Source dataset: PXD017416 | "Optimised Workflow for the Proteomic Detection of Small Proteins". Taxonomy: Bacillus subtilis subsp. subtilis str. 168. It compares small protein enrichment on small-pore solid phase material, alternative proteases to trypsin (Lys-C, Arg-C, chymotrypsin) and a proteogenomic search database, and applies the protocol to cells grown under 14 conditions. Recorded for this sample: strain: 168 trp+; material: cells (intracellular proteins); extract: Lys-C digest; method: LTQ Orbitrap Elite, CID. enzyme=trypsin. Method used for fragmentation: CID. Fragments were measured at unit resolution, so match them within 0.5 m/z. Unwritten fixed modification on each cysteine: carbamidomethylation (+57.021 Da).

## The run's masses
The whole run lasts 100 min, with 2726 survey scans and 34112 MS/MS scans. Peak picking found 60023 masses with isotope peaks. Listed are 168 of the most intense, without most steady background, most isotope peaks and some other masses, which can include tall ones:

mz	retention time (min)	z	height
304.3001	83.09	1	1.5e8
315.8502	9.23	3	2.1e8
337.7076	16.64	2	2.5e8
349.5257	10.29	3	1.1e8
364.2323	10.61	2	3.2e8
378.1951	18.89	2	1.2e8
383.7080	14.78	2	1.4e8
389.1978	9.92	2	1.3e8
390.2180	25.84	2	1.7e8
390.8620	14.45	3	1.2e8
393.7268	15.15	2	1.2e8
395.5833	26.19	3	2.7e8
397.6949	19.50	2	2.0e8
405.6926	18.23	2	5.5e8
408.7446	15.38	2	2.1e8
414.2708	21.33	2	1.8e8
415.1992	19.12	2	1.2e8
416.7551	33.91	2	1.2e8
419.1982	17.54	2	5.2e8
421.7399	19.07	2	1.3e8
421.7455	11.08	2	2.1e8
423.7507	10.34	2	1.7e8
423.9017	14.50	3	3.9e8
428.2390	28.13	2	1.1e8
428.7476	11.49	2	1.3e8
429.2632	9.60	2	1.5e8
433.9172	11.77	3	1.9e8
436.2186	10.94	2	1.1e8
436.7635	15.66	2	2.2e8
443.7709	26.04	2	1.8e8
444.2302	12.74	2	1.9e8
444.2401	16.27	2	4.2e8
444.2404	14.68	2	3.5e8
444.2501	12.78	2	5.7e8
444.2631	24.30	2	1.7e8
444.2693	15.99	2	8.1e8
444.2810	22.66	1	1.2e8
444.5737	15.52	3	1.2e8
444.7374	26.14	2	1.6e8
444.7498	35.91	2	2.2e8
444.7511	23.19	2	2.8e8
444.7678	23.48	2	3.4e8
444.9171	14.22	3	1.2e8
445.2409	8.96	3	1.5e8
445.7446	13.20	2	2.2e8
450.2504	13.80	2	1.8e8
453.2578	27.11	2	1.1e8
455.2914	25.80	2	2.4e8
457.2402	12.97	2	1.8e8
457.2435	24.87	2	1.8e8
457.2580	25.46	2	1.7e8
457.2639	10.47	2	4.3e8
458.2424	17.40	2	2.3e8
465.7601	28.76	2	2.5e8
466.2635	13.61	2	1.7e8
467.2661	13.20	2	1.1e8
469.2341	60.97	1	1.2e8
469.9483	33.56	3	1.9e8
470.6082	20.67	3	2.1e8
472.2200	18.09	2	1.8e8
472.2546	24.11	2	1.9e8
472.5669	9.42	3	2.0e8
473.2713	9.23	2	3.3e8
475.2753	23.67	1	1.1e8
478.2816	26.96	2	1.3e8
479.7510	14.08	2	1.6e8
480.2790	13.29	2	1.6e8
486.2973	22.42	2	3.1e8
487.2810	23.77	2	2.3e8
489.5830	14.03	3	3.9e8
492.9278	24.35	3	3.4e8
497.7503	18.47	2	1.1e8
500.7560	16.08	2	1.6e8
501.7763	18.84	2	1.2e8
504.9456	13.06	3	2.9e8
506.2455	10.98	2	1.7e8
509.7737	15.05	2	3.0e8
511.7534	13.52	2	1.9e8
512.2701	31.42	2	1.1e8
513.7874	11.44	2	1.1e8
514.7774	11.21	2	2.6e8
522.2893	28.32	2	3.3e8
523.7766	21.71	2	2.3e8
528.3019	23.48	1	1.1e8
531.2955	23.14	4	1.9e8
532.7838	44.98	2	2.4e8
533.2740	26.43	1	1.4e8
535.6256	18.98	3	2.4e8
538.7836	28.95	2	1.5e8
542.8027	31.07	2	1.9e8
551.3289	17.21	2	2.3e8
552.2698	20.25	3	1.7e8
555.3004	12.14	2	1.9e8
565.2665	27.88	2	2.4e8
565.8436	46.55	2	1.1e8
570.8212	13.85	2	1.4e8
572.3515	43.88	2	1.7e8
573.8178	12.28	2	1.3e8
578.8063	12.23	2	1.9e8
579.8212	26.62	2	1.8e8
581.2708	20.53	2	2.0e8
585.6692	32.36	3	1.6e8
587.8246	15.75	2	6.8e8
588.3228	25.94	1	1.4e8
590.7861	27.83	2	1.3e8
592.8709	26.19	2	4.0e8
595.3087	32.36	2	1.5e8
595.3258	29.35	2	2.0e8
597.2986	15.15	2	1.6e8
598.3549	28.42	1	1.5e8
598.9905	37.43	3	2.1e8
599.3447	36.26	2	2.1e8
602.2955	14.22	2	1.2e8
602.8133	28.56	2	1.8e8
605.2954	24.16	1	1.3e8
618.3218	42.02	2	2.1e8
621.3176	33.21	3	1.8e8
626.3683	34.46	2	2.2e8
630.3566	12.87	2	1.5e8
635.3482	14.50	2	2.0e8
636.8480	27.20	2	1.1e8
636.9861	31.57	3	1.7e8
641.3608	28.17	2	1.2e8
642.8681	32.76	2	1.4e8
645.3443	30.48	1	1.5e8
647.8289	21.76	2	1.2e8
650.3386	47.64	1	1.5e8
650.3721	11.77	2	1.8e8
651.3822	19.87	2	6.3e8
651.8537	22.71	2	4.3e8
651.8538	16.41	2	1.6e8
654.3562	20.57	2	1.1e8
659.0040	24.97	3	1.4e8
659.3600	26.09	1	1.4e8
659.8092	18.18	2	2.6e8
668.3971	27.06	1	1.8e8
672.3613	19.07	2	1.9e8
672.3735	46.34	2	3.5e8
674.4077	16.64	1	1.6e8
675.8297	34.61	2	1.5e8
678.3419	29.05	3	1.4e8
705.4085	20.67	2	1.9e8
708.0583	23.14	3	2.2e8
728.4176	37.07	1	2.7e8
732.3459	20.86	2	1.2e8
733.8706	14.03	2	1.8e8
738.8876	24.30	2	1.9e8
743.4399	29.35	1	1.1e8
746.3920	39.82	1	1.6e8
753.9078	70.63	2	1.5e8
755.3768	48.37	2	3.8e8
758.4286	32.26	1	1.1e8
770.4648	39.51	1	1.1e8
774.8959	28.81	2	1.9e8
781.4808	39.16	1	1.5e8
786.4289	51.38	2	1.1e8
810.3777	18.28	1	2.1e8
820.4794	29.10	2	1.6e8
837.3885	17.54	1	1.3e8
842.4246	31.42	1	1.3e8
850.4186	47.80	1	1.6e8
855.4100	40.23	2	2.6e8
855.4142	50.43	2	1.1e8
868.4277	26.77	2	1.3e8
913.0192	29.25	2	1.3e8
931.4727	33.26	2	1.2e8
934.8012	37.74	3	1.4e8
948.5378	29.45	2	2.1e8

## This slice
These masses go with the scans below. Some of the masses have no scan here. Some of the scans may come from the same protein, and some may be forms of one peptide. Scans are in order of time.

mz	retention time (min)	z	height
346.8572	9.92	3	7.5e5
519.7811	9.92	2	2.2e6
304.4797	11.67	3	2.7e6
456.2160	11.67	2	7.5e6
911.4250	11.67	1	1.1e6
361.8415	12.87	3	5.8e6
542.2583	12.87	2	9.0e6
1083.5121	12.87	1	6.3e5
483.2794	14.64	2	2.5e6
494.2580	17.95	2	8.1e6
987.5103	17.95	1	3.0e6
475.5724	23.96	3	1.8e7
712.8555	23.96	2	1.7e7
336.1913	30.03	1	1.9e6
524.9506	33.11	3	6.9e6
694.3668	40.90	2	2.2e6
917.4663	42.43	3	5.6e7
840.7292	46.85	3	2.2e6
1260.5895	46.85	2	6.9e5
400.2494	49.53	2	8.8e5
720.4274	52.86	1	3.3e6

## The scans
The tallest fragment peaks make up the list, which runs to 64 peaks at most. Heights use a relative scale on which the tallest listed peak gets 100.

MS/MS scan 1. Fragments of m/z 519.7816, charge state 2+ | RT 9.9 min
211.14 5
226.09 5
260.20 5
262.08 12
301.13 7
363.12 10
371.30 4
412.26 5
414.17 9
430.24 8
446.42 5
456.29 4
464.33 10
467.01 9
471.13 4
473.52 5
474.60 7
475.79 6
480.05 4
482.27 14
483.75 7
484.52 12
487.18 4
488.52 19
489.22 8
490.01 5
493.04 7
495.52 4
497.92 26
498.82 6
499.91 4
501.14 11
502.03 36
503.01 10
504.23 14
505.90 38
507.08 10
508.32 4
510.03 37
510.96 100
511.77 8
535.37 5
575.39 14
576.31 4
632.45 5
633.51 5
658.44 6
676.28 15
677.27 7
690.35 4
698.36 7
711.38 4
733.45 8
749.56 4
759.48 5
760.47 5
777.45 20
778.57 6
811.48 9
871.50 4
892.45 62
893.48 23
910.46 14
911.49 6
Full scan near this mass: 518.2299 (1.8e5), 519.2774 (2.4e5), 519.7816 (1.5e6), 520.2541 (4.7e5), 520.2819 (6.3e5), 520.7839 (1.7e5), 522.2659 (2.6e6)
Fragment ions:
mz,ion
262.08,y2 +DK
363.12,y3 +T
464.33,y4 +T
535.37,y5 +A
698.36,y6 +Y
811.48,y7 +I
484.52,y8++ +R
504.23,b4
575.39,b5 +A
676.28,b6 +T
777.45,b7 +T
892.45,b8 +D
211.14,b2-NH3
487.18,b4-NH3
658.44,b6-H2O
759.48,b7-H2O
510.96,precursor-H2O++
576.31,b5 isotope
677.27,b6 isotope
778.57,b7 isotope
893.48,b8 isotope
Top hit: ARIYATTDK (high, 99%)
Protein: Glucose-6-phosphate isomerase (pgi, P80860)

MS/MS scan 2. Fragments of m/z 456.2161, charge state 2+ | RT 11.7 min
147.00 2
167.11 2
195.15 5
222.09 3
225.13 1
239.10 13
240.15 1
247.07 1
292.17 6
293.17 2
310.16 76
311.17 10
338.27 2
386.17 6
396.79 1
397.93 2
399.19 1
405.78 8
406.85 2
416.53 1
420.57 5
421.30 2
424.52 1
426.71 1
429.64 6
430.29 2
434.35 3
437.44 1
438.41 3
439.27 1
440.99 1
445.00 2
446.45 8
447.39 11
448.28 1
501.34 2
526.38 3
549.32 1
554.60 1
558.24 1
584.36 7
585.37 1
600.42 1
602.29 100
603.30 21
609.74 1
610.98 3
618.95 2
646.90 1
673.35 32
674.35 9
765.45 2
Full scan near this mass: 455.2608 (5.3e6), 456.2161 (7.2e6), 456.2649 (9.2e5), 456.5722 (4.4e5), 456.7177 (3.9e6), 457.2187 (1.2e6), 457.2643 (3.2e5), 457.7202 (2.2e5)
Fragment ions:
mz,ion
310.16,y2 +YK
526.38,y4 +TD
673.35,y5 +F
405.78,y6++ +H
239.10,b2 +TH
386.17,b3 +F
602.29,b5 +TD
765.45,b6 +Y
292.17,y2-H2O
222.09,b2-NH3
584.36,b5-H2O
447.39,precursor-H2O++
585.37,b5-H2O isotope
603.30,b5 isotope
674.35,y5 isotope
Top hit: THFTDYK (high, 98%)
Protein: Pyridoxal 5'-phosphate synthase subunit PdxS (pdxS, P37527)

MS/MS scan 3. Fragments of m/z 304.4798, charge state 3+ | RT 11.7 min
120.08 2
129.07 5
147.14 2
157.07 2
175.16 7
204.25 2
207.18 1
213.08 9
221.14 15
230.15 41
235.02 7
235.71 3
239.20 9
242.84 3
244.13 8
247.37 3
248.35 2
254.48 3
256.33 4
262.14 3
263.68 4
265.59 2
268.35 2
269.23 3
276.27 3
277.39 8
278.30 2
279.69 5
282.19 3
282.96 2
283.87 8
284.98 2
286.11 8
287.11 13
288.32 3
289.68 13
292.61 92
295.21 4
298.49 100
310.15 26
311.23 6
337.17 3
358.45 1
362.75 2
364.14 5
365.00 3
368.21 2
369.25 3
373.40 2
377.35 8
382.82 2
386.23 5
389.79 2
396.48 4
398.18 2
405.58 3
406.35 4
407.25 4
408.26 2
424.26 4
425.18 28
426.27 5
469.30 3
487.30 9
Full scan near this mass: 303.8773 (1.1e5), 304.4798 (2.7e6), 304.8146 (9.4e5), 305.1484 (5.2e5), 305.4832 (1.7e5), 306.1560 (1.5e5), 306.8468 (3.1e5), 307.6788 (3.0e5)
Same neutral mass as scan 2, in a different charge state and at about the same time. Recurring here: scan 2's b2, b3 and y2.
Fragment ions:
mz,ion
147.14,y1 +K
310.15,y2 +Y
425.18,y3 +D
213.08,y3++
239.20,b2 +TH
386.23,b3 +F
487.30,b4 +T
244.13,b4++
407.25,y3-H2O
221.14,b2-H2O
292.61,b5-H2O++
298.49,precursor-H2O+++
426.27,y3 isotope
Top hit: THFTDYK (high, 99%)
Protein: Pyridoxal 5'-phosphate synthase subunit PdxS (pdxS, P37527)

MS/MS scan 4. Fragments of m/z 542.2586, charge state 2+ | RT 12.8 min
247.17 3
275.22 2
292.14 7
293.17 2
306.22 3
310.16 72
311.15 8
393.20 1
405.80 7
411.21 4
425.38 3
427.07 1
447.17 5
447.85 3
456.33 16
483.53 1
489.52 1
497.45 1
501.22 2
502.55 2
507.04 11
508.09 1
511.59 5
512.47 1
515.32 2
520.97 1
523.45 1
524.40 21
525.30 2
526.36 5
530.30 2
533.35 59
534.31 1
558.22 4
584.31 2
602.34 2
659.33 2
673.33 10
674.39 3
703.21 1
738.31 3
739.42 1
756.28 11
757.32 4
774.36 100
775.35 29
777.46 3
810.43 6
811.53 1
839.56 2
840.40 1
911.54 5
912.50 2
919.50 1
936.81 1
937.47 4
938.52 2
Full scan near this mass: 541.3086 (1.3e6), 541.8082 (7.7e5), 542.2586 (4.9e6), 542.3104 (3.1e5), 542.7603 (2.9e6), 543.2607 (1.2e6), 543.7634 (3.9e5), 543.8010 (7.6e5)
Compared with scan 2, the neutral mass is about 172.09 Da heavier. The peaks in common include that scan's y2, y4, y5 and y6++. Shifted by that mass: that scan's b2 to 411.21 (b4 here), b3 to 558.22 (b5 here), b5 to 774.36 (b7 here), b6 to 937.47 (b8 here).
Fragment ions:
mz,ion
310.16,y2 +YK
526.36,y4 +TD
673.33,y5 +F
810.43,y6 +H
405.80,y6++
911.54,y7 +T
456.33,y7++
507.04,y8++ +T
411.21,b4
558.22,b5 +F
659.33,b6 +T
774.36,b7 +D
937.47,b8 +Y
292.14,y2-H2O
756.28,b7-H2O
533.35,precursor-H2O++
674.39,y5 isotope
757.32,b7-H2O isotope
775.35,b7 isotope
811.53,y6 isotope
912.50,y7 isotope
938.52,b8 isotope
Top hit: ATTHFTDYK (high, 99%)
Protein: Pyridoxal 5'-phosphate synthase subunit PdxS (pdxS, P37527)

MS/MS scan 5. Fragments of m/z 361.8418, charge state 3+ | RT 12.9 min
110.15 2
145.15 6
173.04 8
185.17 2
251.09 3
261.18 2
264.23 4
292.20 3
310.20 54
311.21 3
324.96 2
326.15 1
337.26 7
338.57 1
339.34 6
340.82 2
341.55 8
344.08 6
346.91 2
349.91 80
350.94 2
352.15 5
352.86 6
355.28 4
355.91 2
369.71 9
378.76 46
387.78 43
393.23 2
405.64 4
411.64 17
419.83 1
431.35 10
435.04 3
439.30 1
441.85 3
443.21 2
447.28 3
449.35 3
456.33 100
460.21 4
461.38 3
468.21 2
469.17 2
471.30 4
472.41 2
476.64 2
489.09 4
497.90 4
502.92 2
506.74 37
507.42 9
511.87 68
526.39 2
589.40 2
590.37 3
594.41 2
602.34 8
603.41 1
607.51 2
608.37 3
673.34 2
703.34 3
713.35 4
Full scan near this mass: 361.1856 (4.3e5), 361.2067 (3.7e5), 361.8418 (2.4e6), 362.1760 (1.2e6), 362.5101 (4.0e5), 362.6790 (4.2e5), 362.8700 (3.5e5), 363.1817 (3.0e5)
The same neutral mass as scan 4, in a different charge state and at about the same time. Shared peaks include scan 4's y2, y5, y7++ and y8++.
Fragment ions:
mz,ion
310.20,y2 +YK
673.34,y5 +FTD
337.26,y5++
456.33,y7++ +TH
506.74,y8++ +T
173.04,b2 +AT
387.78,b7++
469.17,b8++ +Y
292.20,y2-H2O
378.76,b7-H2O++
145.15,a2
Top hit: ATTHFTDYK (high, 99%)
Protein: Pyridoxal 5'-phosphate synthase subunit PdxS (pdxS, P37527)

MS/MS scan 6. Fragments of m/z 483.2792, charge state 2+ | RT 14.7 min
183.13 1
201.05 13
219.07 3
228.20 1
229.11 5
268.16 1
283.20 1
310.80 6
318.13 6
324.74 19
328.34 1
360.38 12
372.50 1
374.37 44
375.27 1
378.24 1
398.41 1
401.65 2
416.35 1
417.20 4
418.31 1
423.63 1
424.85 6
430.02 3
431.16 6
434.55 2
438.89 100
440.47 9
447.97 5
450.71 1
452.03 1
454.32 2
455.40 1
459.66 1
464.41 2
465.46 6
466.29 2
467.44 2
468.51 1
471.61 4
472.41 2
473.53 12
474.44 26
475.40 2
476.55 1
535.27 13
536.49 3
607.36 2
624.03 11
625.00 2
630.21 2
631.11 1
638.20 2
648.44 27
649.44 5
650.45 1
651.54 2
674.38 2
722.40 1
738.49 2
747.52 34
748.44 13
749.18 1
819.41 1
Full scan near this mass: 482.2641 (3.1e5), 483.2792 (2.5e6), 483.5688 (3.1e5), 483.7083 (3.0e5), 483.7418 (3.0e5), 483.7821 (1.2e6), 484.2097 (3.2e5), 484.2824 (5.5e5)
Fragment ions:
mz,ion
219.07,y2 +EA
318.13,y3 +V
431.16,y4 +I
447.97,y8++
535.27,b5
648.44,b6 +I
324.74,b6++
747.52,b7 +V
374.37,b7++
201.05,y2-H2O
438.89,b8++ or y8-H2O++
474.44,precursor-H2O++
649.44,b6 isotope
748.44,b7 isotope
Top hit: ARIGHIVEA (high, 99%)
Protein: Pyridoxal 5'-phosphate synthase subunit PdxS (pdxS, P37527)

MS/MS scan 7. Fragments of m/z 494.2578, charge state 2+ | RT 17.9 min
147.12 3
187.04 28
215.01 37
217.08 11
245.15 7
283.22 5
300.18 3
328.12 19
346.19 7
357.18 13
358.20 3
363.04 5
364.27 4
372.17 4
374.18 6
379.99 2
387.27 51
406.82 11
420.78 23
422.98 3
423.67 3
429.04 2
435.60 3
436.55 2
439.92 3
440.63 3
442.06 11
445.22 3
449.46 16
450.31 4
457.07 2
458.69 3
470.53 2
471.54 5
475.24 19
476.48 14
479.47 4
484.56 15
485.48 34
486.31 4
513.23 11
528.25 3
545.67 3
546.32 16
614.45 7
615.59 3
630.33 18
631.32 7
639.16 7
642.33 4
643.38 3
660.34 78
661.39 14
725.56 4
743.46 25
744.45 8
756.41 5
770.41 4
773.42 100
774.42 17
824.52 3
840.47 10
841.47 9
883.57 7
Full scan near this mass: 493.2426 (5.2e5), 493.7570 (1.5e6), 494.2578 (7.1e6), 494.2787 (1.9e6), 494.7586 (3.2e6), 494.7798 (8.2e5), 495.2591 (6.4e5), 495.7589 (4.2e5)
Fragment ions:
mz,ion
147.12,y1 +K
346.19,y3 +QA
475.24,y4 +E
546.32,y5 +A
660.34,y6 +N
773.42,y7 +I
387.27,y7++
215.01,b2 +DV
328.12,b3 +I
513.23,b5 +NA
770.41,b7 +EQ
528.25,y5-H2O
756.41,y7-NH3
187.04,a2
300.18,a3
485.48,precursor-H2O++
661.39,y6 isotope
774.42,y7 isotope
Top hit: DVINAEQAK (high, 99%)
Protein: Pyridoxal 5'-phosphate synthase subunit PdxS (pdxS, P37527)

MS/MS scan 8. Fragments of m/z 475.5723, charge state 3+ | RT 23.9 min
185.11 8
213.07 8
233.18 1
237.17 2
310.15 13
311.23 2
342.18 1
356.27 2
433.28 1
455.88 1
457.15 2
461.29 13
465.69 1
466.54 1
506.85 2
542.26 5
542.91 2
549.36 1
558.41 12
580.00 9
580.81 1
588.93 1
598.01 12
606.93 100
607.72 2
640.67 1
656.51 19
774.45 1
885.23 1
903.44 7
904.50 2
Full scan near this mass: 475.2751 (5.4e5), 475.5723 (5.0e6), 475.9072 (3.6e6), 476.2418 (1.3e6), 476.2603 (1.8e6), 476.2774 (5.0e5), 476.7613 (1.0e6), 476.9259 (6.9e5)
Fragment ions:
mz,ion
310.15,y2 +YK
542.26,y9++
606.93,y10++ +E
656.51,y11++ +V
558.41,b10++
598.01,y10-H2O++
185.11,a2
Top hit: IVEATTHFTDYK (high, 99%)
Protein: Pyridoxal 5'-phosphate synthase subunit PdxS (pdxS, P37527)

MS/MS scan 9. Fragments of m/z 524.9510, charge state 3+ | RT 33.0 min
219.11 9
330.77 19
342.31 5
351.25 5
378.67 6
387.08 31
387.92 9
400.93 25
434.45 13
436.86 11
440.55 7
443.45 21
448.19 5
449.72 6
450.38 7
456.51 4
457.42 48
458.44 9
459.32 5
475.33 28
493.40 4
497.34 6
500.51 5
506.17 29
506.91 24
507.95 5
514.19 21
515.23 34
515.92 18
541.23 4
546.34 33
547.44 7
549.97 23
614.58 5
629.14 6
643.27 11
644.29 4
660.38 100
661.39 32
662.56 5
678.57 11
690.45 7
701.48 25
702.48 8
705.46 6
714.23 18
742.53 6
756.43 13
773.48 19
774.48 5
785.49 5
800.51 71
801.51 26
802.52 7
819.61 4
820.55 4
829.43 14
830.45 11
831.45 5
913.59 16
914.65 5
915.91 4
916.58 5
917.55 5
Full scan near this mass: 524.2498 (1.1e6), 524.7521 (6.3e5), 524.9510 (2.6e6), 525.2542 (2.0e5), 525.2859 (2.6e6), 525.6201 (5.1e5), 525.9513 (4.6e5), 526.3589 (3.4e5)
Compared with scan 7, the neutral mass is about 585.33 Da heavier. The peaks in common include scan 7's y4, y5, y6, y7 and y7++. Shifted by that mass: that scan's b2 to 800.51 (b8 here), b3 to 913.59 (b9 here).
Fragment ions:
mz,ion
475.33,y4
546.34,y5 +A
660.38,y6 +N
330.77,y6++
773.48,y7 +I
387.08,y7++
436.86,y8++ +V
342.31,b4
701.48,b7 +IMD
351.25,b7++
800.51,b8 +V
400.93,b8++
913.59,b9 +I
457.42,b9++
549.97,b11++ +NA
614.58,b12++ +E
678.57,b13++ +Q
643.27,y6-NH3
756.43,y7-NH3
714.23,b14++ or y14-H2O++
547.44,y5 isotope
644.29,y6-NH3 isotope
661.39,y6 isotope
702.48,b7 isotope
774.48,y7 isotope
801.51,b8 isotope
914.65,b9 isotope
Top hit: KGGVIMDVINAEQAK (high, 99%)
Protein: Pyridoxal 5'-phosphate synthase subunit PdxS (pdxS, P37527)

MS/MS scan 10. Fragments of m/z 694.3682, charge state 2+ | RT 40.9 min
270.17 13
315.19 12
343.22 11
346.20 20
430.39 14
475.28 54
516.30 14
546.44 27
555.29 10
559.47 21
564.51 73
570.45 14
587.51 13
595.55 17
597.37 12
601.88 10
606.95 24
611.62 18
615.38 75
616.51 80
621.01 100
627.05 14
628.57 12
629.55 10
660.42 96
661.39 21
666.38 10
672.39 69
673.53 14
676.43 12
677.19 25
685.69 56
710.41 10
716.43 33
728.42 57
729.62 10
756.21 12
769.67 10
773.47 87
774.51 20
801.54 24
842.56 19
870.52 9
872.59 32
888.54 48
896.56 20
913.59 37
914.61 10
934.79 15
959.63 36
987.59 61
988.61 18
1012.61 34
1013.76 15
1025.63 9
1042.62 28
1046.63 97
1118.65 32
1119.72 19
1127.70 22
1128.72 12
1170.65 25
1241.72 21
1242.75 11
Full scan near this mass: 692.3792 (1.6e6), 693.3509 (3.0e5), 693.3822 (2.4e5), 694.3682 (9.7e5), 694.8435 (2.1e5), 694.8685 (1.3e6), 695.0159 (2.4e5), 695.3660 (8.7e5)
Compared with scan 9, the neutral mass is about 185.11 Da lighter. Recurring here: scan 9's y4, y5, y6 and y7. Shifted by that mass: scan 9's b7 to 516.30 (b5 here), b8 to 615.38 (b6 here), b9 to 728.42 (b7 here).
Fragment ions:
mz,ion
346.20,y3 +QAK
475.28,y4 +E
546.44,y5 +A
660.42,y6 +N
773.47,y7 +I
872.59,y8 +V
987.59,y9 +D
1118.65,y10 +M
616.51,y11++ +I
270.17,b3 +GVI
516.30,b5 +MD
615.38,b6 +V
728.42,b7 +I
842.56,b8 +N
913.59,b9 +A
1042.62,b10 +E
1170.65,b11 +Q
1241.72,b12 +A
597.37,b6-H2O
710.41,b7-H2O
896.56,b9-NH3
1025.63,b10-NH3
685.69,precursor-H2O++
661.39,y6 isotope
774.51,y7 isotope
914.61,b9 isotope
988.61,y9 isotope
1119.72,y10 isotope
1242.75,b12 isotope
Top hit: GVIMDVINAEQAK (high, 99%)
Protein: Pyridoxal 5'-phosphate synthase subunit PdxS (pdxS, P37527)

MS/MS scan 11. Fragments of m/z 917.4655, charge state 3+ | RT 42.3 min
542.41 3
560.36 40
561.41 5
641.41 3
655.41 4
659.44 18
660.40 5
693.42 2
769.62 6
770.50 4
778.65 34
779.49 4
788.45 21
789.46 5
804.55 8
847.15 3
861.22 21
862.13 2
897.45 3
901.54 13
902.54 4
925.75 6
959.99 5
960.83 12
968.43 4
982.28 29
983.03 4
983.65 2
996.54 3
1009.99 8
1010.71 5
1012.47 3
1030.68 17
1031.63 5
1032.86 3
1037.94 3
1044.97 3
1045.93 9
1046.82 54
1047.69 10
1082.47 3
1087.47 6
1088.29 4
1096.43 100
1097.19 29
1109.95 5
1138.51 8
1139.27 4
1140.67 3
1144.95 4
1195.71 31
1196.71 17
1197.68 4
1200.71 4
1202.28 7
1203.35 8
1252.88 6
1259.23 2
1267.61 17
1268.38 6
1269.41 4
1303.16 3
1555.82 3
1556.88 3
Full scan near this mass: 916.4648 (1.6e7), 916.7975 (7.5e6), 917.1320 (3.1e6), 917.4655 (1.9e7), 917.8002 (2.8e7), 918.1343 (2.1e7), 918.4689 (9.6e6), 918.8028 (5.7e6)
Fragment ions:
mz,ion
560.36,y5
1195.71,y10
1555.82,b15
778.65,b15++
901.54,b17++ +VF
542.41,y5-H2O
1096.43,y9 or b20++
561.41,y5 isotope
1556.88,b15 isotope
Top hit: GATEFSSTYIKADALVFFNKAEANR (very low, 30%)
Protein: Uncharacterized protein (QL281_22040, A0AAQ3EPU3), if the peptide is right

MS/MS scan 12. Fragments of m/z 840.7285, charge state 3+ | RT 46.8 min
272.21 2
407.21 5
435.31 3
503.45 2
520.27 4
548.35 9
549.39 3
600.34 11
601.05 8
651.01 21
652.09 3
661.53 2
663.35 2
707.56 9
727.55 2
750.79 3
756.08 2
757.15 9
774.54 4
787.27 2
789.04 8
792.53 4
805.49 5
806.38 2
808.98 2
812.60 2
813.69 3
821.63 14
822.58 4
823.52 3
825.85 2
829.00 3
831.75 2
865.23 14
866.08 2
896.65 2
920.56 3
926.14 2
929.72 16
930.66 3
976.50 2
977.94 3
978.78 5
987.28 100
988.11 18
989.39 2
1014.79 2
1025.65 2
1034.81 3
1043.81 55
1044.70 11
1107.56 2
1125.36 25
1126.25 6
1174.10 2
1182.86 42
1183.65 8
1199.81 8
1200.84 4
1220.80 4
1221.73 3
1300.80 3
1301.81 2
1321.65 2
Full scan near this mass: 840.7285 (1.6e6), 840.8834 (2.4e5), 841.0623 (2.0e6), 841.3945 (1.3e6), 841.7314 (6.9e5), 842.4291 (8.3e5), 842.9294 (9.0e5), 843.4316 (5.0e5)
Fragment ions:
mz,ion
1199.81,y10
600.34,y10++
1300.80,y11 +T
651.01,y11++
707.56,y12++ +L
757.15,y13++ +V
821.63,y14++ +E
865.23,y15++ +S
929.72,y16++ +E
987.28,y17++ +D
1043.81,y18++ +I
1125.36,y19++ +Y
1182.86,y20++ +D
435.31,b4
548.35,b5 +I
663.35,b6 +D
792.53,b7 +E
1107.56,b10 +SEV
1220.80,b11 +L
774.54,b7-H2O
549.39,b5 isotope
1200.84,y10 isotope
1221.73,b11 isotope
1301.81,y11 isotope
Top hit: GVDYIDESEVLTPADEEFHLNK (high, 99%)
Protein: Pyridoxal 5'-phosphate synthase subunit PdxS (pdxS, P37527)

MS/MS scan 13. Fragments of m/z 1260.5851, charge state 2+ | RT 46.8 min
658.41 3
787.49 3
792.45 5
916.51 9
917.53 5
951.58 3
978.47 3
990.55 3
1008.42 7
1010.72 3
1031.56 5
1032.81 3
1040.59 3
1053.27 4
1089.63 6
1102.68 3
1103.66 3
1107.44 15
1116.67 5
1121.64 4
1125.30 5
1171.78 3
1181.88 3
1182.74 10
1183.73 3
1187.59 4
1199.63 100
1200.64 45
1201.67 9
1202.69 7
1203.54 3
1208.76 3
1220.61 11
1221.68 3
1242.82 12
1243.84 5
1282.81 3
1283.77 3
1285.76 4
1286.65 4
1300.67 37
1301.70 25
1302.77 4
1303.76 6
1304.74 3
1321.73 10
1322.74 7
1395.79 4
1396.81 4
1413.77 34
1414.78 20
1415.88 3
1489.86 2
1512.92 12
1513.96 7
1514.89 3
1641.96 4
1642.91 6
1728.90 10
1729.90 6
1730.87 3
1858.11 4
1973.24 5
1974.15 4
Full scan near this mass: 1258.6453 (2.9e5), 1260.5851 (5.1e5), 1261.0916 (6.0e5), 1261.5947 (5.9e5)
Same neutral mass as scan 12, in a different charge state and at about the same time. The peaks in common include scan 12's b7, b10, b11, y10, y11 and y20++.
Fragment ions:
mz,ion
658.41,y5
787.49,y6 +E
916.51,y7 +E
1031.56,y8 +D
1102.68,y9 +A
1199.63,y10 +P
1300.67,y11 +T
1413.77,y12 +L
1512.92,y13 +V
1641.96,y14 +E
1728.90,y15 +S
1182.74,y20++
792.45,b7
1008.42,b9 +SE
1107.44,b10 +V
1220.61,b11 +L
1321.73,b12 +T
1489.86,b14 +PA
1395.79,y12-H2O
1396.81,y12-NH3
990.55,b9-H2O
1089.63,b10-H2O
1303.76,b12-H2O
917.53,y7 isotope
1200.64,y10 isotope
1221.68,b11 isotope
1301.70,y11 isotope
1304.74,b12-H2O isotope
1322.74,b12 isotope
1414.78,y12 isotope
1513.96,y13 isotope
1729.90,y15 isotope
Top hit: GVDYIDESEVLTPADEEFHLNK (high, 99%)
Protein: Pyridoxal 5'-phosphate synthase subunit PdxS (pdxS, P37527)

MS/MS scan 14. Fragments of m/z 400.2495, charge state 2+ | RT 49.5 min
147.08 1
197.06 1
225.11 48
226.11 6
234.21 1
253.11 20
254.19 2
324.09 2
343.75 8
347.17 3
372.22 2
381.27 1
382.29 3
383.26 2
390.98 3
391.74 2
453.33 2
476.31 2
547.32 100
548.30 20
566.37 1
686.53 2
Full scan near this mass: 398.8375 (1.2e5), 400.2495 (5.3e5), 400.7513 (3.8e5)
Fragment ions: nothing assigned
Top hit: no confident match

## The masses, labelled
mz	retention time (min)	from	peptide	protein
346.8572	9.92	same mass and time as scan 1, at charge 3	ARIYATTDK	pgi
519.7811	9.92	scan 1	ARIYATTDK	pgi
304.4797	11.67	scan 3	THFTDYK	pdxS
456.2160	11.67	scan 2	THFTDYK	pdxS
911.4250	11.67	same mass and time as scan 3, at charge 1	THFTDYK	pdxS
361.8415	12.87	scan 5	ATTHFTDYK	pdxS
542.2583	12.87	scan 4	ATTHFTDYK	pdxS
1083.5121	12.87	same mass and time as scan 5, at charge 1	ATTHFTDYK	pdxS
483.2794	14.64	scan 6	ARIGHIVEA	pdxS
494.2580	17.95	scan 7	DVINAEQAK	pdxS
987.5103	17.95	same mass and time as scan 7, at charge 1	DVINAEQAK	pdxS
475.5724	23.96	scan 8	IVEATTHFTDYK	pdxS
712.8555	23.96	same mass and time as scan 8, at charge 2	IVEATTHFTDYK	pdxS
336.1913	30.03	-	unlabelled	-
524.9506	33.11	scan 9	KGGVIMDVINAEQAK	pdxS
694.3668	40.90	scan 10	GVIMDVINAEQAK	pdxS
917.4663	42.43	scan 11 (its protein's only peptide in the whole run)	GATEFSSTYIKADALVFFNKAEANR (only a guess)	Uncharacterized protein (A0AAQ3EPU3), if the peptide is right (rests on one peptide)
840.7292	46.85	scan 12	GVDYIDESEVLTPADEEFHLNK	pdxS
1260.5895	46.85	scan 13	GVDYIDESEVLTPADEEFHLNK	pdxS
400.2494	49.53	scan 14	unlabelled	-
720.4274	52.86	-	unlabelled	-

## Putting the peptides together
- Scans 2, 3, 4, 5, 6, 7, 8, 9, 10, 12 and 13: 8 peptides of Pyridoxal 5'-phosphate synthase subunit PdxS (pdxS, P37527). These scans cover residues 18-32, 82-90, 97-118 and 251-262 of its 294 residues.